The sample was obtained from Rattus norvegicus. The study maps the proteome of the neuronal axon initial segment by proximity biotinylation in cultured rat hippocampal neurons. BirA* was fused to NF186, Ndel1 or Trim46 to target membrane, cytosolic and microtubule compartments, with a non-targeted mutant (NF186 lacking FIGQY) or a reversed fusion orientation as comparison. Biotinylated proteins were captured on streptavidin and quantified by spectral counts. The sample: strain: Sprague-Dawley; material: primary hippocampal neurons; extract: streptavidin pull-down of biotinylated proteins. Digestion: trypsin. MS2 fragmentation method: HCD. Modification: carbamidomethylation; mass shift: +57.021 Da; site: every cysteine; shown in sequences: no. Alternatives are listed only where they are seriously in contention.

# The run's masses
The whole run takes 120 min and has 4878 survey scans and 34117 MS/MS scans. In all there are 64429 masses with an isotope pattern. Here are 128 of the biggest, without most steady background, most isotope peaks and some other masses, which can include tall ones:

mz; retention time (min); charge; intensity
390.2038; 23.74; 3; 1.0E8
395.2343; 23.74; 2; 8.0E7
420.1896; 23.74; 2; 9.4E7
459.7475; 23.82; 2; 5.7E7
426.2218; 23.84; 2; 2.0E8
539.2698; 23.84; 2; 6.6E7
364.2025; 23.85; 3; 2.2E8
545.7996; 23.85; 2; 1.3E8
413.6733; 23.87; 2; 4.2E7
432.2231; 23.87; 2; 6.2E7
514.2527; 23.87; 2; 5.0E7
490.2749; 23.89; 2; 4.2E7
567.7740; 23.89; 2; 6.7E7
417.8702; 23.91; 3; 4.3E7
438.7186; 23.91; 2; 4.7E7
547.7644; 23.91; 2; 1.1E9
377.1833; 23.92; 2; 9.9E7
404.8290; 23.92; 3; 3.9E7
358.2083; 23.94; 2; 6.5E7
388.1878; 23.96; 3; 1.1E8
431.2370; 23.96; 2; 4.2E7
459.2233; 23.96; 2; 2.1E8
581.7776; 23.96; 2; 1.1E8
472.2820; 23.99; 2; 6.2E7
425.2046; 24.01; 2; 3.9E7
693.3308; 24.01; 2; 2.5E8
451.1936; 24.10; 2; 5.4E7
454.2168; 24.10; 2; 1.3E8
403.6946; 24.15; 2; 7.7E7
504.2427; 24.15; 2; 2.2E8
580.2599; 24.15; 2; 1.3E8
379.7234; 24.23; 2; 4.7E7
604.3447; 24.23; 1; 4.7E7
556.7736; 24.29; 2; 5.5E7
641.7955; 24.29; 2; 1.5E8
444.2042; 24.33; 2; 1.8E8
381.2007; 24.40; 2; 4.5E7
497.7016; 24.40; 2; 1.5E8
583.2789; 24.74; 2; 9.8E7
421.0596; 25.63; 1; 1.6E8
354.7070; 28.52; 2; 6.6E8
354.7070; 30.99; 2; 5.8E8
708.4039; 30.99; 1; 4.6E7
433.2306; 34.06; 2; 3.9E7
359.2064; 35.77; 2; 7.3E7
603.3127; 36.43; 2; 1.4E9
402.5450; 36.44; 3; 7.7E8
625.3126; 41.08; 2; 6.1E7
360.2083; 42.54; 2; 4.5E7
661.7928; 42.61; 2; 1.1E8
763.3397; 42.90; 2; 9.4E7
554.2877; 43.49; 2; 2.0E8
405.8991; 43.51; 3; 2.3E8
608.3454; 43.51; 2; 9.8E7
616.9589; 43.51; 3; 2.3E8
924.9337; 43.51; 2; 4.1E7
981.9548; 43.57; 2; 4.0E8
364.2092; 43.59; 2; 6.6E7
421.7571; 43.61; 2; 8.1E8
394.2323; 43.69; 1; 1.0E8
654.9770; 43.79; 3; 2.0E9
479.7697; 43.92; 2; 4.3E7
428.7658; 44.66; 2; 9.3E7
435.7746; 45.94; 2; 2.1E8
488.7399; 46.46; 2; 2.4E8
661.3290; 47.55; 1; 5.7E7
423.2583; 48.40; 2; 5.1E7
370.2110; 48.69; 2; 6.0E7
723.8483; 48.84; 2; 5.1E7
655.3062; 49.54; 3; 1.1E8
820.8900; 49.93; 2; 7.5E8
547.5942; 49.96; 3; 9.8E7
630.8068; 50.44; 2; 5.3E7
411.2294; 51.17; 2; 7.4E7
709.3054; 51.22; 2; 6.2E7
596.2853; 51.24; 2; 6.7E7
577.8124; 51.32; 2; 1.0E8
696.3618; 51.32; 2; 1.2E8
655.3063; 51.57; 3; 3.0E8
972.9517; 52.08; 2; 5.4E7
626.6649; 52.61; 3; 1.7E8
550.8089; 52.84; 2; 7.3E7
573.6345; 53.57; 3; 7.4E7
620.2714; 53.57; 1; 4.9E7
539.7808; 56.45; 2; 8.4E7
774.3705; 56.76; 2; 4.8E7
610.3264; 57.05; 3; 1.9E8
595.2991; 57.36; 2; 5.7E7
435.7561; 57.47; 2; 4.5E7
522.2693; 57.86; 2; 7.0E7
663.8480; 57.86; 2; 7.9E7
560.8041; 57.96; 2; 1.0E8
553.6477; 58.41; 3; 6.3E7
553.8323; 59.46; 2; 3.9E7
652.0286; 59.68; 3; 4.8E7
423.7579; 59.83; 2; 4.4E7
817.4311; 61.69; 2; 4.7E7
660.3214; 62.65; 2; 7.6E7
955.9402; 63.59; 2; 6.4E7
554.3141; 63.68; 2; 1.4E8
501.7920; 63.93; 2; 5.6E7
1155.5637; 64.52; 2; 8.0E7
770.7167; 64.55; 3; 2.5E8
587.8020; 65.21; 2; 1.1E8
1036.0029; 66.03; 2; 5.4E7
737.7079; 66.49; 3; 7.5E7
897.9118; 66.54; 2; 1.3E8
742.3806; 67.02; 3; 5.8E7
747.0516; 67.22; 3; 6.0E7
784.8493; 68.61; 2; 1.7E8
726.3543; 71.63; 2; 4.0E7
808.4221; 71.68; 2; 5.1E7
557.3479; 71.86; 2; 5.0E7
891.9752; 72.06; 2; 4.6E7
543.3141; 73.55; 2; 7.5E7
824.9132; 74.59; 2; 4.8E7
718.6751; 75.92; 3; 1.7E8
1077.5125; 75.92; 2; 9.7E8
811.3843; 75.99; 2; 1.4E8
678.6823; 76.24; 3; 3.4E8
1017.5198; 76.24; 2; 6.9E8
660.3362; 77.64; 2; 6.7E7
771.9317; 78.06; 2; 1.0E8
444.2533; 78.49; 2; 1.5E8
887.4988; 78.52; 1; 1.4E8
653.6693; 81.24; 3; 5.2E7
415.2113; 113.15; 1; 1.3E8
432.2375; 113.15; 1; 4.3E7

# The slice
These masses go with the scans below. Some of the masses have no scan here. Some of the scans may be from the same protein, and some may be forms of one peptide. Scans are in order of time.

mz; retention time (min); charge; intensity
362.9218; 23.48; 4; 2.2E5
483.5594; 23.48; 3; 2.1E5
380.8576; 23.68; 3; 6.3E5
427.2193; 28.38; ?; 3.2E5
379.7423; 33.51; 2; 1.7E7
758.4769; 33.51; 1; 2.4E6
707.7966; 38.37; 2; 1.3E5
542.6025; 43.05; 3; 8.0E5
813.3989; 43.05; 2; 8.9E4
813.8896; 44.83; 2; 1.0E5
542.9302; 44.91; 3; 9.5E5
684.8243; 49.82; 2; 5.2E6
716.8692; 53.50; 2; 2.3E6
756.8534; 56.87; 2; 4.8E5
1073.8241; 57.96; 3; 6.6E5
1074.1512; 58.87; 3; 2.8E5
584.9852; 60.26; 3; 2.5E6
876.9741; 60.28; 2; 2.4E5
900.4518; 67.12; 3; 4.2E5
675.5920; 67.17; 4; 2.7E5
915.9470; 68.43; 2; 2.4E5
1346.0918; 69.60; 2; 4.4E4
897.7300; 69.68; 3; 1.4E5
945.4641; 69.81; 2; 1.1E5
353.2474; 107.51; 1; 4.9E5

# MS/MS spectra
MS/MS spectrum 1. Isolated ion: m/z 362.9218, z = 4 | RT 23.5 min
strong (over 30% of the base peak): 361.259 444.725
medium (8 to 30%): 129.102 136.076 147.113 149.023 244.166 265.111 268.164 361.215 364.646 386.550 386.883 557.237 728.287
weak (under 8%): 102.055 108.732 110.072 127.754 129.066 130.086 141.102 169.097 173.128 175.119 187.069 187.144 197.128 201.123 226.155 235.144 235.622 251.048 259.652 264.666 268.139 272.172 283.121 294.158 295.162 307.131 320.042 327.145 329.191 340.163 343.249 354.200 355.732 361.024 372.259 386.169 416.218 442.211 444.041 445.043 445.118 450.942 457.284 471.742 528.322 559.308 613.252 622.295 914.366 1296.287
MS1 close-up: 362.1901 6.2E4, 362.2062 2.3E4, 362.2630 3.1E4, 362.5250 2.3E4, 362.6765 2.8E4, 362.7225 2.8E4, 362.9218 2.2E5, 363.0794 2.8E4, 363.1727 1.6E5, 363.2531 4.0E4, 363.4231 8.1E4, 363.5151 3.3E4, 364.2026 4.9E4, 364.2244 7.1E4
Assignments:
  147.113 y1 +K
  244.166 y2 +P
  372.259 y3 +K
  268.164 y4 2+ +Y
  613.252 b5
  307.131 b5 2+
  728.287 b6 +D
  364.646 b6 2+
  914.366 b8 +AD
  129.102 y1-H2O
  130.086 y1-NH3
  226.155 y2-H2O
  259.652 y4-NH3 2+
  102.055 Imm-E
  136.076 Imm-Y
Proposed peptide: PRDEDDADYKPK (99%)

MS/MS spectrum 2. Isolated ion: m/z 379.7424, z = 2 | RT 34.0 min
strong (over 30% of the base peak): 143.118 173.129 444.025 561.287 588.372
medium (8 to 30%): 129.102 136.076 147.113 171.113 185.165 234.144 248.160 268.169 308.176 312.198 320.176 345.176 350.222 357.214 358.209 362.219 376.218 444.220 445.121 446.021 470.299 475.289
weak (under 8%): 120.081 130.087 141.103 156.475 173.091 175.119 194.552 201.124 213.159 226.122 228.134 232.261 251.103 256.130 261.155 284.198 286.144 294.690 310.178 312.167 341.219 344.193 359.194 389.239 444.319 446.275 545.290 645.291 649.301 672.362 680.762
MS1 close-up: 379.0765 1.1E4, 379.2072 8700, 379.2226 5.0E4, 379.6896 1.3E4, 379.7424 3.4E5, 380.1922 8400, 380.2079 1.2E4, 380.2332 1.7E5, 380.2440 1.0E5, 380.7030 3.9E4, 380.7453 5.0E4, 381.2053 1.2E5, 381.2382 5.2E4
Assignments:
  147.113 y1 +K
  248.160 y2 +T
  376.218 y3 +Q
  475.289 y4 +V
  588.372 y5 +L
  294.690 y5 2+
  171.113 b2 +GI
  284.198 b3 +L
  129.102 y1-H2O
  130.087 y1-NH3
  358.209 y3-H2O
  359.194 y3-NH3
  143.118 a2
  341.219 internal LVQ
Proposed peptide: GILVQTK (98%)

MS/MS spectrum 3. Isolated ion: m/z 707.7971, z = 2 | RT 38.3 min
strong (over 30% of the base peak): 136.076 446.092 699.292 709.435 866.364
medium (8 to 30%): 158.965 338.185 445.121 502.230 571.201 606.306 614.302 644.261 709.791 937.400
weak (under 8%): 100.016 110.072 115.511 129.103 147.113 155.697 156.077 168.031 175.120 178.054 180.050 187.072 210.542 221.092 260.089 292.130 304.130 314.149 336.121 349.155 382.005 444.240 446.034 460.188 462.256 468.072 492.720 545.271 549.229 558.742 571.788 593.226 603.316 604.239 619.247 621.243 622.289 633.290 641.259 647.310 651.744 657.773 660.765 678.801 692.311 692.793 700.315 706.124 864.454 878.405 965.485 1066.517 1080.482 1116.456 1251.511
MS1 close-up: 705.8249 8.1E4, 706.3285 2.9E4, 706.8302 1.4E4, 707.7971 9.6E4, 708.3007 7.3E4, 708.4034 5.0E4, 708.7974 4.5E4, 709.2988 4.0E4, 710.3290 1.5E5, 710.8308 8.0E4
Assignments:
  175.120 y1 +R
  338.185 y2 +Y
  866.364 y7
  937.400 y8 +A
  187.072 b2 +EG
  549.229 b5 +YQA
  460.188 b4-H2O
  699.292 precursor-NH3 2+
  136.076 Imm-Y
Proposed peptide: EGYQAPSNDDYR (90%)

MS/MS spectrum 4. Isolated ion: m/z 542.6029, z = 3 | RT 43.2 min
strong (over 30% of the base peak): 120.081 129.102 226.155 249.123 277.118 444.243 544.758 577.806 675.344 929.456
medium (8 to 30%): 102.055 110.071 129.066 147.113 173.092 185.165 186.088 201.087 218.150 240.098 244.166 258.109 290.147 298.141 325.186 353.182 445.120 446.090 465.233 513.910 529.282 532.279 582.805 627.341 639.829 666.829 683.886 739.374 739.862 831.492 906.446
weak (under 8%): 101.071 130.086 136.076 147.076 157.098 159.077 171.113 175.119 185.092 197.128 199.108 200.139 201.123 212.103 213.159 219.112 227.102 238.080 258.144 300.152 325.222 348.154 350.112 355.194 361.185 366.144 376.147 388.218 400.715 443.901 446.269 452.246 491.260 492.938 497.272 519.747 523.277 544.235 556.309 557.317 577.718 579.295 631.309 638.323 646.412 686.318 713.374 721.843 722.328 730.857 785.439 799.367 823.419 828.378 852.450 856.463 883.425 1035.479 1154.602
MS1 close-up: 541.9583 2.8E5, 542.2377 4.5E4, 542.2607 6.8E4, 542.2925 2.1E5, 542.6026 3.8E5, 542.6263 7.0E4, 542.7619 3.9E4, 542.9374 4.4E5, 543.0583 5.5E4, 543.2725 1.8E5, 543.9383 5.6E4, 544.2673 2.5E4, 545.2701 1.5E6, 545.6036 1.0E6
Assignments:
  147.113 y1 +K
  218.150 y2 +A
  444.243 y4 +PE
  785.439 y7 +EVI
  497.272 y9 2+ +HA
  582.805 y11 2+ +GN
  639.829 y12 2+ +N
  675.344 y13 2+ +A
  739.862 y14 2+ +E
  277.118 b2 +FE
  348.154 b3 +A
  129.102 y1-H2O
  130.086 y1-NH3
  200.139 y2-H2O
  201.123 y2-NH3
  666.829 y13-NH3 2+
  730.857 y14-H2O 2+
  631.309 b12-H2O 2+
  249.123 a2
  298.141 internal PEA
  300.152 internal AEV
  102.055 Imm-E
  110.071 Imm-H
  120.081 Imm-F
Proposed peptide: FEANGNHAEVIPEAK (99%)

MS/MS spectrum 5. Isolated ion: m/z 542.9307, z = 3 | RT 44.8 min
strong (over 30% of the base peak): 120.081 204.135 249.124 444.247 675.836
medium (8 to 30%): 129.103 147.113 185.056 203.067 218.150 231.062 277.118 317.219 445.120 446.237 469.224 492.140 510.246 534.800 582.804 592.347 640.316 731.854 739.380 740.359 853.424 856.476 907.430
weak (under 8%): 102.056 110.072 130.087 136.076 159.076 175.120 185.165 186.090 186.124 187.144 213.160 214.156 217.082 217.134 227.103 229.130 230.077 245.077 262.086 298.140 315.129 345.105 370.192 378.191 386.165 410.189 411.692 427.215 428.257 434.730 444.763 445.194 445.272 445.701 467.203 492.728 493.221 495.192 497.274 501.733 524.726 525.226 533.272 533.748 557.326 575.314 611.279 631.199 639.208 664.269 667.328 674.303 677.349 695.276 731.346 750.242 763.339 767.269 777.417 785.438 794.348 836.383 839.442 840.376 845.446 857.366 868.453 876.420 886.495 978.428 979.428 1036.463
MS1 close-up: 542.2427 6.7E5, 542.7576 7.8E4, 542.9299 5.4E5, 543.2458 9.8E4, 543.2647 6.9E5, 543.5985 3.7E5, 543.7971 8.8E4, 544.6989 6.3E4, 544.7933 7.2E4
Relative to scan 4, this peptide measures about 0.98 Da heavier. Recurring here: that scan's b2, y1, y2, y4, y7, y9 2+ and y11 2+. Moved by the same mass, divided by the ion's charge: scan 4's y12 2+ to 640.316, y13 2+ to 675.836, y14 2+ to 740.359.
Assignments:
  147.113 y1 +K
  218.150 y2 +A
  444.247 y4 +PE
  557.326 y5 +I
  785.438 y7 +EV
  856.476 y8 +A
  497.274 y9 2+ +H
  582.804 y11 2+ +GN
  640.316 y12 2+ +N(+0.98)
  675.836 y13 2+ +A
  740.359 y14 2+ +E
  277.118 b2 +FE
  129.103 y1-H2O
  130.087 y1-NH3
  427.215 y4-NH3
  839.442 y8-NH3
  667.328 y13-NH3 2+
  731.346 y14-H2O 2+
  731.854 y14-NH3 2+
  249.124 a2
  185.165 internal VI-CO
  213.160 internal VI
  227.103 internal PE
  298.140 internal PEA
  102.056 Imm-E
  110.072 Imm-H
  120.081 Imm-F
Proposed peptide: FEAN(+0.98)GNHAEVIPEAK (98%)

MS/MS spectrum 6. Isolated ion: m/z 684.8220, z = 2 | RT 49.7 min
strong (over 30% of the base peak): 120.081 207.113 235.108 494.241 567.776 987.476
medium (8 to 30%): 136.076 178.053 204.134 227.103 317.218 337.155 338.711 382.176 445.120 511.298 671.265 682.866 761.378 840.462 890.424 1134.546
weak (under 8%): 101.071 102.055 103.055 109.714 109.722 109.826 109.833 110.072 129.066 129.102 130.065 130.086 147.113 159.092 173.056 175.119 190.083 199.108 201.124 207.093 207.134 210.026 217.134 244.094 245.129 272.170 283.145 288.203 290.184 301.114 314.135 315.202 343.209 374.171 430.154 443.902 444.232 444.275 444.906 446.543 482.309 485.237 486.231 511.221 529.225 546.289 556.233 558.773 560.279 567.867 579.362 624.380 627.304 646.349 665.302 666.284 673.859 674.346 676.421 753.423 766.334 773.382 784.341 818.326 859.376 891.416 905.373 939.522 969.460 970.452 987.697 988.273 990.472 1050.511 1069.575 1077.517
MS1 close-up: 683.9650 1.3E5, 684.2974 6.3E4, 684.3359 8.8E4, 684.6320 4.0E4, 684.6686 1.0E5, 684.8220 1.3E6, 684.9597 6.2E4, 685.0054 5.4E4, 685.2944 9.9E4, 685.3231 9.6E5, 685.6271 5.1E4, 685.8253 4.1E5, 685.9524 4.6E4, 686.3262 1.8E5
Assignments:
  147.113 y1 +K
  204.134 y2 +G
  317.218 y3 +I
  546.289 y5 +ND
  674.346 y6 +Q
  761.378 y7 +S
  890.424 y8 +E
  987.476 y9 +P
  494.241 y9 2+
  1134.546 y10 +F
  567.776 y10 2+
  235.108 b2 +AY
  382.176 b3 +F
  129.102 y1-H2O
  130.086 y1-NH3
  969.460 y9-H2O
  970.452 y9-NH3
  485.237 y9-H2O 2+
  558.773 y10-H2O 2+
  207.113 a2
  199.108 internal PE-CO
  217.134 internal FP-CO
  227.103 internal PE
  245.129 internal FP
  314.135 internal PES
  374.171 internal FPE
  556.233 internal PESQN
  671.265 internal PESQND
  101.071 Imm-Q
  102.055 Imm-E
  120.081 Imm-F
  136.076 Imm-Y
Proposed peptide: AYFPESQNDIGK (99%)

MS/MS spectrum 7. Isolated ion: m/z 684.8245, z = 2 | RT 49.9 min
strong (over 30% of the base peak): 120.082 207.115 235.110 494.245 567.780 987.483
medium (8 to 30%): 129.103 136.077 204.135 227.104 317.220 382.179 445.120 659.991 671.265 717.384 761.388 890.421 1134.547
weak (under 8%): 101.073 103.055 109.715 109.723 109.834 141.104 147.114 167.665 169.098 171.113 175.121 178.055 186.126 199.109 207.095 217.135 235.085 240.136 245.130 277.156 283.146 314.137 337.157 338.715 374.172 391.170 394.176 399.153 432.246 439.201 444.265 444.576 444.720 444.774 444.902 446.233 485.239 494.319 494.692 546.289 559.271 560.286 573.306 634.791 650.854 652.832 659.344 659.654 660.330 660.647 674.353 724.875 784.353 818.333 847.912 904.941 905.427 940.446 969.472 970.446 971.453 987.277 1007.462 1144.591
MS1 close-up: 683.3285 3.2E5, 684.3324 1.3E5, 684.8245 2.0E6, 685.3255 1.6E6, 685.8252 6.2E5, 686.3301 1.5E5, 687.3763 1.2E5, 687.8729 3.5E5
Same precursor as scan 6 and at about the same time. Shared peaks include that scan's y5, y6, y7, y8, y9, y9 2+, y10 and y10 2+.
Assignments:
  147.114 y1 +K
  204.135 y2 +G
  317.220 y3 +I
  432.246 y4 +D
  546.289 y5 +N
  674.353 y6 +Q
  761.388 y7 +S
  890.421 y8 +E
  987.483 y9 +P
  494.245 y9 2+
  1134.547 y10 +F
  567.780 y10 2+
  235.110 b2 +AY
  382.179 b3 +F
  129.103 y1-H2O
  186.126 y2-H2O
  969.472 y9-H2O
  970.446 y9-NH3
  485.239 y9-H2O 2+
  559.271 y10-NH3 2+
  207.115 a2
  171.113 internal IG
  199.109 internal PE-CO
  217.135 internal FP-CO
  227.104 internal PE
  245.130 internal FP
  314.137 internal PES
  374.172 internal FPE
  671.265 internal PESQND
  101.073 Imm-Q
  120.082 Imm-F
  136.077 Imm-Y
  971.453 y9-NH3 iso1
Proposed peptide: AYFPESQNDIGK (99%)

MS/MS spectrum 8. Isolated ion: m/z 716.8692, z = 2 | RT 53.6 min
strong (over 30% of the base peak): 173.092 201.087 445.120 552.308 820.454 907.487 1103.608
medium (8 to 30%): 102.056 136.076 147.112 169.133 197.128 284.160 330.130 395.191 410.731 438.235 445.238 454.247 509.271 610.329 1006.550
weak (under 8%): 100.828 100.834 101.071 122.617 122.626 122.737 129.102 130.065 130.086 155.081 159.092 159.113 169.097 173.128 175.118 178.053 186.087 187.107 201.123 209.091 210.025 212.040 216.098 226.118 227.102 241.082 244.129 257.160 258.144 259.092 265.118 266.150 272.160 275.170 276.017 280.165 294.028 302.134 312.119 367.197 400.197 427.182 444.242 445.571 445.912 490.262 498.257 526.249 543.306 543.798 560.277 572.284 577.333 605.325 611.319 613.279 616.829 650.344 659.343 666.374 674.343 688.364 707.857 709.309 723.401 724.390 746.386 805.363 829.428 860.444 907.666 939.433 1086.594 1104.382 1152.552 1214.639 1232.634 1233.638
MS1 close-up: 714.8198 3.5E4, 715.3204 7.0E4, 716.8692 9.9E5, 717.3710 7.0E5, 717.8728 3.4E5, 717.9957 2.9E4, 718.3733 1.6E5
Assignments:
  147.112 y1 +K
  275.170 y2 +Q
  438.235 y3 +Y
  509.271 y4 +A
  723.401 y6 +LT
  820.454 y7 +P
  410.731 y7 2+
  907.487 y8 +S
  454.247 y8 2+
  1006.550 y9 +V
  1103.608 y10 +P
  552.308 y10 2+
  616.829 y11 2+ +E
  201.087 b2 +AE
  330.130 b3 +E
  427.182 b4 +P
  526.249 b5 +V
  613.279 b6 +S
  129.102 y1-H2O
  130.086 y1-NH3
  257.160 y2-H2O
  258.144 y2-NH3
  445.238 y8-H2O 2+
  543.306 y10-H2O 2+
  543.798 y10-NH3 2+
  1214.639 y11-H2O
  312.119 b3-H2O
  173.092 a2
  302.134 a3
  498.257 a5
  707.857 precursor-H2O 2+
  159.113 internal VS-CO
  169.097 internal VS-H2O
  169.133 internal PV-CO
  187.107 internal VS
  197.128 internal PV
  209.091 internal EP-H2O
  227.102 internal EP
  241.082 internal EE-H2O
  259.092 internal EE
  266.150 internal PVS-H2O
  284.160 internal PVS
  101.071 Imm-Q
  102.056 Imm-E
  136.076 Imm-Y
Proposed peptide: AEEPVSPLTAYQK (99%)

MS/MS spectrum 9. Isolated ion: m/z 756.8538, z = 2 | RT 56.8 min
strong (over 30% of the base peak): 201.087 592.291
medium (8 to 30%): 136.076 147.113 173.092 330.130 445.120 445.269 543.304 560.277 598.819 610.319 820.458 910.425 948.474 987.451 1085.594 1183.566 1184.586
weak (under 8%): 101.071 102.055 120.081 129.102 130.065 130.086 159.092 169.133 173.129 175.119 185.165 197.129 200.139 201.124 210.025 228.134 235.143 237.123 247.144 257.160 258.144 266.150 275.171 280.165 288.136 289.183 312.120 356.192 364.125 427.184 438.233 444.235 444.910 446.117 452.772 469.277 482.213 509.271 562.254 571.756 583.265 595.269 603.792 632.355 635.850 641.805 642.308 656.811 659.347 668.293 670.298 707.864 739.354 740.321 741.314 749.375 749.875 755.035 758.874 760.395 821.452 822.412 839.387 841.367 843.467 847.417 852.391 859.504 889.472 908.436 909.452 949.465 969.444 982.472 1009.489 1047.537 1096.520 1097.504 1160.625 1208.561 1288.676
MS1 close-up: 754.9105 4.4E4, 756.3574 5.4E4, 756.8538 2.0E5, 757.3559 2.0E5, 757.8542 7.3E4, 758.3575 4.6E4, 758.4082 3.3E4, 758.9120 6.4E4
Relative to scan 8, this peptide measures about 79.97 Da heavier. The peaks in common include scan 8's b2, b3, b4, y1, y2, y3, y4 and y7. Moved by the same mass, divided by the ion's charge: scan 8's y8 to 987.451, y10 to 1183.566, y10 2+ to 592.291, y11 2+ to 656.811.
Assignments:
  147.113 y1 +K
  275.171 y2 +Q
  438.233 y3 +Y
  509.271 y4 +A
  610.319 y5 +T
  820.458 y7 +PL
  987.451 y8 +S(+79.97)
  1183.566 y10 +PV
  592.291 y10 2+
  656.811 y11 2+ +E
  201.087 b2 +AE
  330.130 b3 +E
  427.184 b4 +P
  129.102 y1-H2O
  130.086 y1-NH3
  257.160 y2-H2O
  258.144 y2-NH3
  889.472 y8-H3PO4
  969.444 y8-H2O
  1085.594 y10-H3PO4
  543.304 y10-H3PO4 2+
  312.120 b3-H2O
  595.269 b6-H3PO4
  173.092 a2
  707.864 precursor-H3PO4 2+
  169.133 internal PV-CO
  197.129 internal PV
  364.125 internal PVS(+79.97)
  101.071 Imm-Q
  102.055 Imm-E
  136.076 Imm-Y
Proposed peptide: AEEPVS(+79.97)PLTAYQK (99%)

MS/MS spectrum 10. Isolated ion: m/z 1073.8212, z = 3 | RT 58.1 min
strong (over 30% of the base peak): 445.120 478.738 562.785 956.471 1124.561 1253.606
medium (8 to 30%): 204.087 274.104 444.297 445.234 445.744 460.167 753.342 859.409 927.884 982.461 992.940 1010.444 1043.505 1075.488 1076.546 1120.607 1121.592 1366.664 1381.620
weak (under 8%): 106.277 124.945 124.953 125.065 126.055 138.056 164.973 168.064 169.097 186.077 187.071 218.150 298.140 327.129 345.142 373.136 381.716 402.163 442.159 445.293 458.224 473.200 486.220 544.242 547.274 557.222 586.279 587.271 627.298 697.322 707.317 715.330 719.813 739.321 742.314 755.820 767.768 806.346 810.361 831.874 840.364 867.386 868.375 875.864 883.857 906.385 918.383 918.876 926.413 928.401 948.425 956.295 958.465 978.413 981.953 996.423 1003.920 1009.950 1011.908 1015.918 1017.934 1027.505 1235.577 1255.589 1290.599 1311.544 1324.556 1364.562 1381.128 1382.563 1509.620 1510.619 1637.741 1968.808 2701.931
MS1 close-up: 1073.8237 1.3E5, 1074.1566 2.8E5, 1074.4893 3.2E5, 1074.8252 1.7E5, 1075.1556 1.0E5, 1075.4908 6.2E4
Assignments:
  218.150 y2 +AK
  547.274 y5 +EAE
  859.409 y8 +PSQ
  956.471 y9 +P
  478.738 y9 2+
  1027.505 y10 +A
  1124.561 y11 +P
  562.785 y11 2+
  1253.606 y12 +E
  627.298 y12 2+
  1366.664 y13 +I
  187.071 b2 +GE
  373.136 b4 +GE
  460.167 b5 +S
  557.222 b6 +P
  753.342 b8 +PV
  867.386 b9 +N
  1235.577 y12-H2O
  982.461 y21-NH3 2+
  442.159 b5-H2O
  906.385 b10-H2O
  978.413 b11-NH3
  1364.562 b15-NH3
  345.142 a4
  169.097 internal PA
  274.104 internal GES
  298.140 internal EPA
Proposed peptide: GEGESPPVNGADEAAGATGDAIEPAPPSQEAEAK (90%)

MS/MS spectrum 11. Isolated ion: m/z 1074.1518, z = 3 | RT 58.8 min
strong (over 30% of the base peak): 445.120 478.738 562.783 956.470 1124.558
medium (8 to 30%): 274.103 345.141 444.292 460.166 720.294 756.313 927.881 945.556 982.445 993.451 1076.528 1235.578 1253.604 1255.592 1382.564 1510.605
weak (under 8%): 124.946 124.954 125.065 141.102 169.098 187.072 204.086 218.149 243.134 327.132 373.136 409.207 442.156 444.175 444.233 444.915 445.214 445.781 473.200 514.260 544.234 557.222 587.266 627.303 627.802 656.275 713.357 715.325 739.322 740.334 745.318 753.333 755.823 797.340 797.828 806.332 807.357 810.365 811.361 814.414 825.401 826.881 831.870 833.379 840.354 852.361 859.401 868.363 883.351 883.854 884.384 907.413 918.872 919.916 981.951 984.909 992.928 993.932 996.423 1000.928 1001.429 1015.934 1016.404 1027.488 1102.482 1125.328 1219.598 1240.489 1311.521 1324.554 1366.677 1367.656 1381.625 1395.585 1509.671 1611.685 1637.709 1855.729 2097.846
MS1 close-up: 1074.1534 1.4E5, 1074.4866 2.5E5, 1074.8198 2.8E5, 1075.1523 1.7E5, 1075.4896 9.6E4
Relative to scan 10, the neutral mass is about 0.99 Da heavier. Recurring here: that scan's y9, y9 2+, y10, y11, y11 2+, y12, y12 2+ and y13. Moved by the same mass: scan 10's b9 to 868.363.
Assignments:
  218.149 y2 +AK
  859.401 y8
  956.470 y9 +P
  478.738 y9 2+
  1027.488 y10 +A
  514.260 y10 2+
  1124.558 y11 +P
  562.783 y11 2+
  1253.604 y12 +E
  627.303 y12 2+
  1366.677 y13 +I
  187.072 b2 +GE
  373.136 b4 +GE
  460.166 b5 +S
  557.222 b6 +P
  753.333 b8 +PV
  868.363 b9 +N(+0.98)
  996.423 b11 +GA
  1240.489 b13 +DE
  1311.521 b14 +A
  1382.564 b15 +A
  1510.605 b17 +GA
  1611.685 b18 +T
  1235.578 y12-H2O
  442.156 b5-H2O
  345.141 a4
  141.102 internal PA-CO
  169.098 internal PA
  243.134 internal IE
  274.103 internal GES
  409.207 internal PPVN(+0.98)
  627.802 y12 2+ iso1
Proposed peptide: GEGESPPVN(+0.98)GADEAAGATGDAIEPAPPSQEAEAK (98%)

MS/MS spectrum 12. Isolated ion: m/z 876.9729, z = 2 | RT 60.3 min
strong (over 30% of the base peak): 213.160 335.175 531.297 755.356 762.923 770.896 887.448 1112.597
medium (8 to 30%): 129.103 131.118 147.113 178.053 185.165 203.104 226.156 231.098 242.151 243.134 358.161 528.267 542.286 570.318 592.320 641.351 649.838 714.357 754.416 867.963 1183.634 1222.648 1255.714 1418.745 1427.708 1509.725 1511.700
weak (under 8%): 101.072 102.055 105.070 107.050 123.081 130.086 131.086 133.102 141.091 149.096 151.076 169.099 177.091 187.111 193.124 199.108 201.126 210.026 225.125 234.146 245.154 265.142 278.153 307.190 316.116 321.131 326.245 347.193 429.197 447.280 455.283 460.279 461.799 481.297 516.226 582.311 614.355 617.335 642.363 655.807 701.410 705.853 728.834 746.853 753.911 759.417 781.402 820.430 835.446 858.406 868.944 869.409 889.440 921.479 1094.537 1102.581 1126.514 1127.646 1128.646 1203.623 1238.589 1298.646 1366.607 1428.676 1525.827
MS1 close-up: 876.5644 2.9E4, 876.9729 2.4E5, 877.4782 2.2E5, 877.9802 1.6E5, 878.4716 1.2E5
Assignments:
  147.113 y1 +K
  278.153 y2 +M
  335.175 y3 +G
  531.297 y5 +PV
  887.448 y8 +PCV
  1112.597 y10 +PK
  1183.634 y11 +A
  592.320 y11 2+
  1298.646 y12 +D
  649.838 y12 2+
  1427.708 y13 +E
  714.357 y13 2+
  770.896 y14 2+ +I
  820.430 y15 2+ +V
  213.160 b2 +LV
  326.245 b3 +I
  455.283 b4 +E
  570.318 b5 +D
  641.351 b6 +A
  1222.648 b11
  129.103 y1-H2O
  130.086 y1-NH3
  185.165 a2
  867.963 precursor-H2O 2+
  225.125 internal IE-H2O
  226.156 internal PK
  243.134 internal IE
  316.116 internal EDA
  358.161 internal IED
  429.197 internal IEDA
  582.311 internal PKPCV
  102.055 Imm-E
Proposed peptide: LVIEDAPKPCVPVGMK (99%)

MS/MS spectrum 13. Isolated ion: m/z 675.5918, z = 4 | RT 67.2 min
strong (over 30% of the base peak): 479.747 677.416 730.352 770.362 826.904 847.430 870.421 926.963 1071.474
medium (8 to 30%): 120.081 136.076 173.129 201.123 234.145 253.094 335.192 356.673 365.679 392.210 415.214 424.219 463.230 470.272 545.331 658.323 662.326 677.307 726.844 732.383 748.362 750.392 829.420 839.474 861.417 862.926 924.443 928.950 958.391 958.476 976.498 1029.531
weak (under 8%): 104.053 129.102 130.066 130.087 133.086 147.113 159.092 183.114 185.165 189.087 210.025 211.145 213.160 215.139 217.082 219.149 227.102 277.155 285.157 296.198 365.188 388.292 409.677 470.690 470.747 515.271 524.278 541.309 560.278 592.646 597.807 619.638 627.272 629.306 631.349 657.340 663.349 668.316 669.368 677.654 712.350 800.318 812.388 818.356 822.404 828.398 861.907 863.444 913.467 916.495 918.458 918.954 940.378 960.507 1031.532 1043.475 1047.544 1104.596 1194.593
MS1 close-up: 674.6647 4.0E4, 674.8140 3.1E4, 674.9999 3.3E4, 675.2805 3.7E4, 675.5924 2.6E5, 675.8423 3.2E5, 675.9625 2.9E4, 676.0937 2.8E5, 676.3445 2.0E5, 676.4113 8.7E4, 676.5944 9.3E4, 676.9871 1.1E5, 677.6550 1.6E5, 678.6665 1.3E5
Assignments:
  147.113 y1 +K
  234.145 y2 +S
  335.192 y3 +T
  545.331 y5 +PL
  1031.532 y9
  1194.593 y10 +Y
  597.807 y10 2+
  662.326 y11 2+ +E
  726.844 y12 2+ +E
  770.362 y13 2+ +S
  826.904 y14 2+ +I
  870.421 y15 2+ +S
  926.963 y16 2+ +I
  976.498 y17 2+ +V
  253.094 b2 +DH
  463.230 b4 +PI
  560.278 b5 +P
  748.362 b7 +ST
  847.430 b8 +V
  424.219 b8 2+
  960.507 b9 +I
  1047.544 b10 +S
  524.278 b10 2+
  129.102 y1-H2O
  130.087 y1-NH3
  159.092 y3-H2O 2+
  861.417 y15-H2O 2+
  861.907 y15-NH3 2+
  918.458 y16-NH3 2+
  629.306 b6-H2O
  730.352 b7-H2O
  365.679 b7-H2O 2+
  829.420 b8-H2O
  415.214 b8-H2O 2+
  1029.531 b10-H2O
  515.271 b10-H2O 2+
  173.129 internal TV-CO
  183.114 internal TV-H2O
  185.165 internal VI-CO
  189.087 internal ST
  201.123 internal TV
  211.145 internal PI
  213.160 internal VI
  215.139 internal LT
  217.082 internal SE
  136.076 Imm-Y
  918.954 y16-NH3 2+ iso1
Proposed peptide: DHPIPSTVISISEEYDDKQPLTSK (99%)

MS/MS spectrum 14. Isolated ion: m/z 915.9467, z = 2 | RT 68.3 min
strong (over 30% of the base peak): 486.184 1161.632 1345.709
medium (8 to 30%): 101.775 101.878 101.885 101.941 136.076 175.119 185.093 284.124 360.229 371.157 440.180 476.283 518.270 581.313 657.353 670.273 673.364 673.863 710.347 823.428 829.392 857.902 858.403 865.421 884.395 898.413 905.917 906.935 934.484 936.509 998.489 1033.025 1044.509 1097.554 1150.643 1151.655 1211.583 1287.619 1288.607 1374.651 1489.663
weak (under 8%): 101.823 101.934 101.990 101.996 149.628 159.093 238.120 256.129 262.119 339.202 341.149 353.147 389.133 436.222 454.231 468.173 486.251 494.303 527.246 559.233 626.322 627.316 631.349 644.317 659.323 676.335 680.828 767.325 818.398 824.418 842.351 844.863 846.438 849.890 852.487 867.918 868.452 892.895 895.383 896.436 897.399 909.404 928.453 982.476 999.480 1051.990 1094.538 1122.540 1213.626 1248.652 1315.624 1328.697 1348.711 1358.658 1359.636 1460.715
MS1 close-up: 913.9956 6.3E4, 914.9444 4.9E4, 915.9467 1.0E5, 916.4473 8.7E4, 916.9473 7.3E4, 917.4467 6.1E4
Assignments:
  175.119 y1 +R
  581.313 y5
  710.347 y6 +E
  823.428 y7 +L
  936.509 y8 +L
  1161.632 y10 +PQ
  1248.652 y11 +S
  1345.709 y12 +P
  673.364 y12 2+
  1460.715 y13 +D
  185.093 b2 +PS
  256.129 b3 +A
  371.157 b4 +D
  486.184 b5 +D
  670.273 b7 +PS
  767.325 b8 +P
  895.383 b9 +Q
  1328.697 y12-NH3
  858.403 y16-H2O 2+
  238.120 b3-H2O
  353.147 b4-H2O
  468.173 b5-H2O
  906.935 precursor-H2O 2+
  339.202 internal PQL
  389.133 internal SADD
  673.863 y12 2+ iso1
Proposed peptide: PSADDPSPQLLEFTSAR (99%)

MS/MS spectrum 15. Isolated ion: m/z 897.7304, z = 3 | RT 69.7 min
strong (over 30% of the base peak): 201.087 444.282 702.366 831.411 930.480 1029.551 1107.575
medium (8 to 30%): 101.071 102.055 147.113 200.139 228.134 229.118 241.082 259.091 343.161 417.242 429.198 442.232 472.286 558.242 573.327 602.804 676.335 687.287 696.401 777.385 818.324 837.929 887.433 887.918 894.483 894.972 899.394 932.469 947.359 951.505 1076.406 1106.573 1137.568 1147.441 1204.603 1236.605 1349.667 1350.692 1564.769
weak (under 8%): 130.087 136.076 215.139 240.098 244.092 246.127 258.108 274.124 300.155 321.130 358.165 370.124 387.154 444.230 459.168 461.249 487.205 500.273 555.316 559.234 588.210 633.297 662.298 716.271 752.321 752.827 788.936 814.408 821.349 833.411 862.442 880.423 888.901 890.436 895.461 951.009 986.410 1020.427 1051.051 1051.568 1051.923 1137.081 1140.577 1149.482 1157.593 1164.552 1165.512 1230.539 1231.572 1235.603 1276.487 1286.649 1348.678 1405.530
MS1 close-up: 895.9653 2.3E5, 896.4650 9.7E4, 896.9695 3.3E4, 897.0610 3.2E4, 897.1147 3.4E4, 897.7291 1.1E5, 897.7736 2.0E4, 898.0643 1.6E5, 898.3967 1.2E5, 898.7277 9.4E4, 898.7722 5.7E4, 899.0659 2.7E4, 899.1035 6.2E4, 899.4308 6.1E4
Assignments:
  147.113 y1 +K
  444.282 y4 +PTV
  573.327 y5 +E
  702.366 y6 +E
  831.411 y7 +E
  930.480 y8 +V
  1029.551 y9 +V
  1157.593 y10 +Q
  1286.649 y11 +E
  201.087 b2 +AE
  300.155 b3 +V
  429.198 b4 +E
  558.242 b5 +E
  687.287 b6 +E
  818.324 b7 +M
  947.359 b8 +E
  1076.406 b9 +E
  1147.441 b10 +A
  1276.487 b11 +E
  1405.530 b12 +E
  130.087 y1-NH3
  555.316 y5-H2O
  1140.577 y10-NH3
  387.154 internal EEQ
  487.205 internal EVEE
  101.071 Imm-Q
  102.055 Imm-E
Proposed peptide: AEVEEEMEEAEEEQVVEEEPTVK (99%)

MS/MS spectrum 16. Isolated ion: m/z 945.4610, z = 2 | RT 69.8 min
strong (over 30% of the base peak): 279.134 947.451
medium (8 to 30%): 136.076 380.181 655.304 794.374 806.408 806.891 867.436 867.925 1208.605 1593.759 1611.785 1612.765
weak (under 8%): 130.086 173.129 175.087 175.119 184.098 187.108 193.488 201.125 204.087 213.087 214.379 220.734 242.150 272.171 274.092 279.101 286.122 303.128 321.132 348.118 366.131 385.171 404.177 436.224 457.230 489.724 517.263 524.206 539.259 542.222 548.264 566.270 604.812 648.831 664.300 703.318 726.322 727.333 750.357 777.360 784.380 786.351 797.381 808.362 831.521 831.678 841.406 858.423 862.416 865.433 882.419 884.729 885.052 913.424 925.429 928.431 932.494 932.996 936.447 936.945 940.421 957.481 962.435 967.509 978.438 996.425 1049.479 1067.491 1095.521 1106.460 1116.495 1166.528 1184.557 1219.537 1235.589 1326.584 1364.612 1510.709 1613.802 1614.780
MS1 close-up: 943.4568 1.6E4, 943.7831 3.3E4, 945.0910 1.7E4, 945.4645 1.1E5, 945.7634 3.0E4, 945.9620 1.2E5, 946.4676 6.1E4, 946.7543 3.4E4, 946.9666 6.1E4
Assignments:
  279.134 y2 +PY
  380.181 y3 +T
  858.423 y15 2+
  542.222 b5
  655.304 b6 +L
  865.433 b8 +PL
  1095.521 b10 +TE
  548.264 b10 2+
  1208.605 b11 +L
  604.812 b11 2+
  1510.709 b14 +SSQ
  1611.785 b15 +T
  806.408 b15 2+
  664.300 y6-H2O
  524.206 b5-H2O
  539.259 b10-H2O 2+
  1593.759 b15-H2O
  797.381 b15-H2O 2+
  936.447 precursor-H2O 2+
  936.945 precursor-NH3 2+
  173.129 internal LS-CO
  201.125 internal LS
  303.128 internal SSQ
  404.177 internal SSQT
  136.076 Imm-Y
Proposed peptide: SSHTELPLTELSSQTPY (99%)

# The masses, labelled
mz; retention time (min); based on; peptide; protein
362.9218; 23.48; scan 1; PRDEDDADYKPK; Top1
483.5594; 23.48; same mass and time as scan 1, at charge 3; PRDEDDADYKPK; Top1
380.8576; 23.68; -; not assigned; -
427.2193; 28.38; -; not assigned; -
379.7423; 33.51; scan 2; GILVQTK; a variant or close relative of H1-4
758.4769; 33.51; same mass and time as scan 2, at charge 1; GILVQTK; a variant or close relative of H1-4
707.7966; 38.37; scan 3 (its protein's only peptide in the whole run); EGYQAPSNDDYR; Fam171a1 (rests on one peptide)
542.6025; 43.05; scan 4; FEANGNHAEVIPEAK; Ank3
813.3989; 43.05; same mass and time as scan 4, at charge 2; FEANGNHAEVIPEAK; Ank3
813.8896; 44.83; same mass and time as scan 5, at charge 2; FEAN(+0.98)GNHAEVIPEAK; Ank3
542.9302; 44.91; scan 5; FEAN(+0.98)GNHAEVIPEAK; Ank3
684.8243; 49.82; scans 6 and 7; AYFPESQNDIGK; Ank3
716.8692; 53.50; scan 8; AEEPVSPLTAYQK; Ank3
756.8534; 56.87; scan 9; AEEPVS(+79.97)PLTAYQK; Ank3
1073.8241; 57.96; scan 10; GEGESPPVNGADEAAGATGDAIEPAPPSQEAEAK; Marcksl1
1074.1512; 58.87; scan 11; GEGESPPVN(+0.98)GADEAAGATGDAIEPAPPSQEAEAK; Marcksl1
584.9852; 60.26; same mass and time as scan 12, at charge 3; LVIEDAPKPCVPVGMK; Ank3
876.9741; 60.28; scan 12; LVIEDAPKPCVPVGMK; Ank3
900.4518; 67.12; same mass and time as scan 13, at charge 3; DHPIPSTVISISEEYDDKQPLTSK; Slc8a1
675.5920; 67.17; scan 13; DHPIPSTVISISEEYDDKQPLTSK; Slc8a1
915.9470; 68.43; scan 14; PSADDPSPQLLEFTSAR; Lama1
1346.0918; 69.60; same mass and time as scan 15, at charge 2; AEVEEEMEEAEEEQVVEEEPTVK; Nop58
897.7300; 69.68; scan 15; AEVEEEMEEAEEEQVVEEEPTVK; Nop58
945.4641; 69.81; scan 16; SSHTELPLTELSSQTPY; Kidins220
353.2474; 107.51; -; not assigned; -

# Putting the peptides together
- Scans 4, 5, 6, 7, 8, 9 and 12: 4 peptides of Ankyrin 3 (Ank3, A0ABK0M8U1). These scans cover residues 4164-4178, 4181-4192, 4209-4221 and 4229-4244 of its 4292 residues.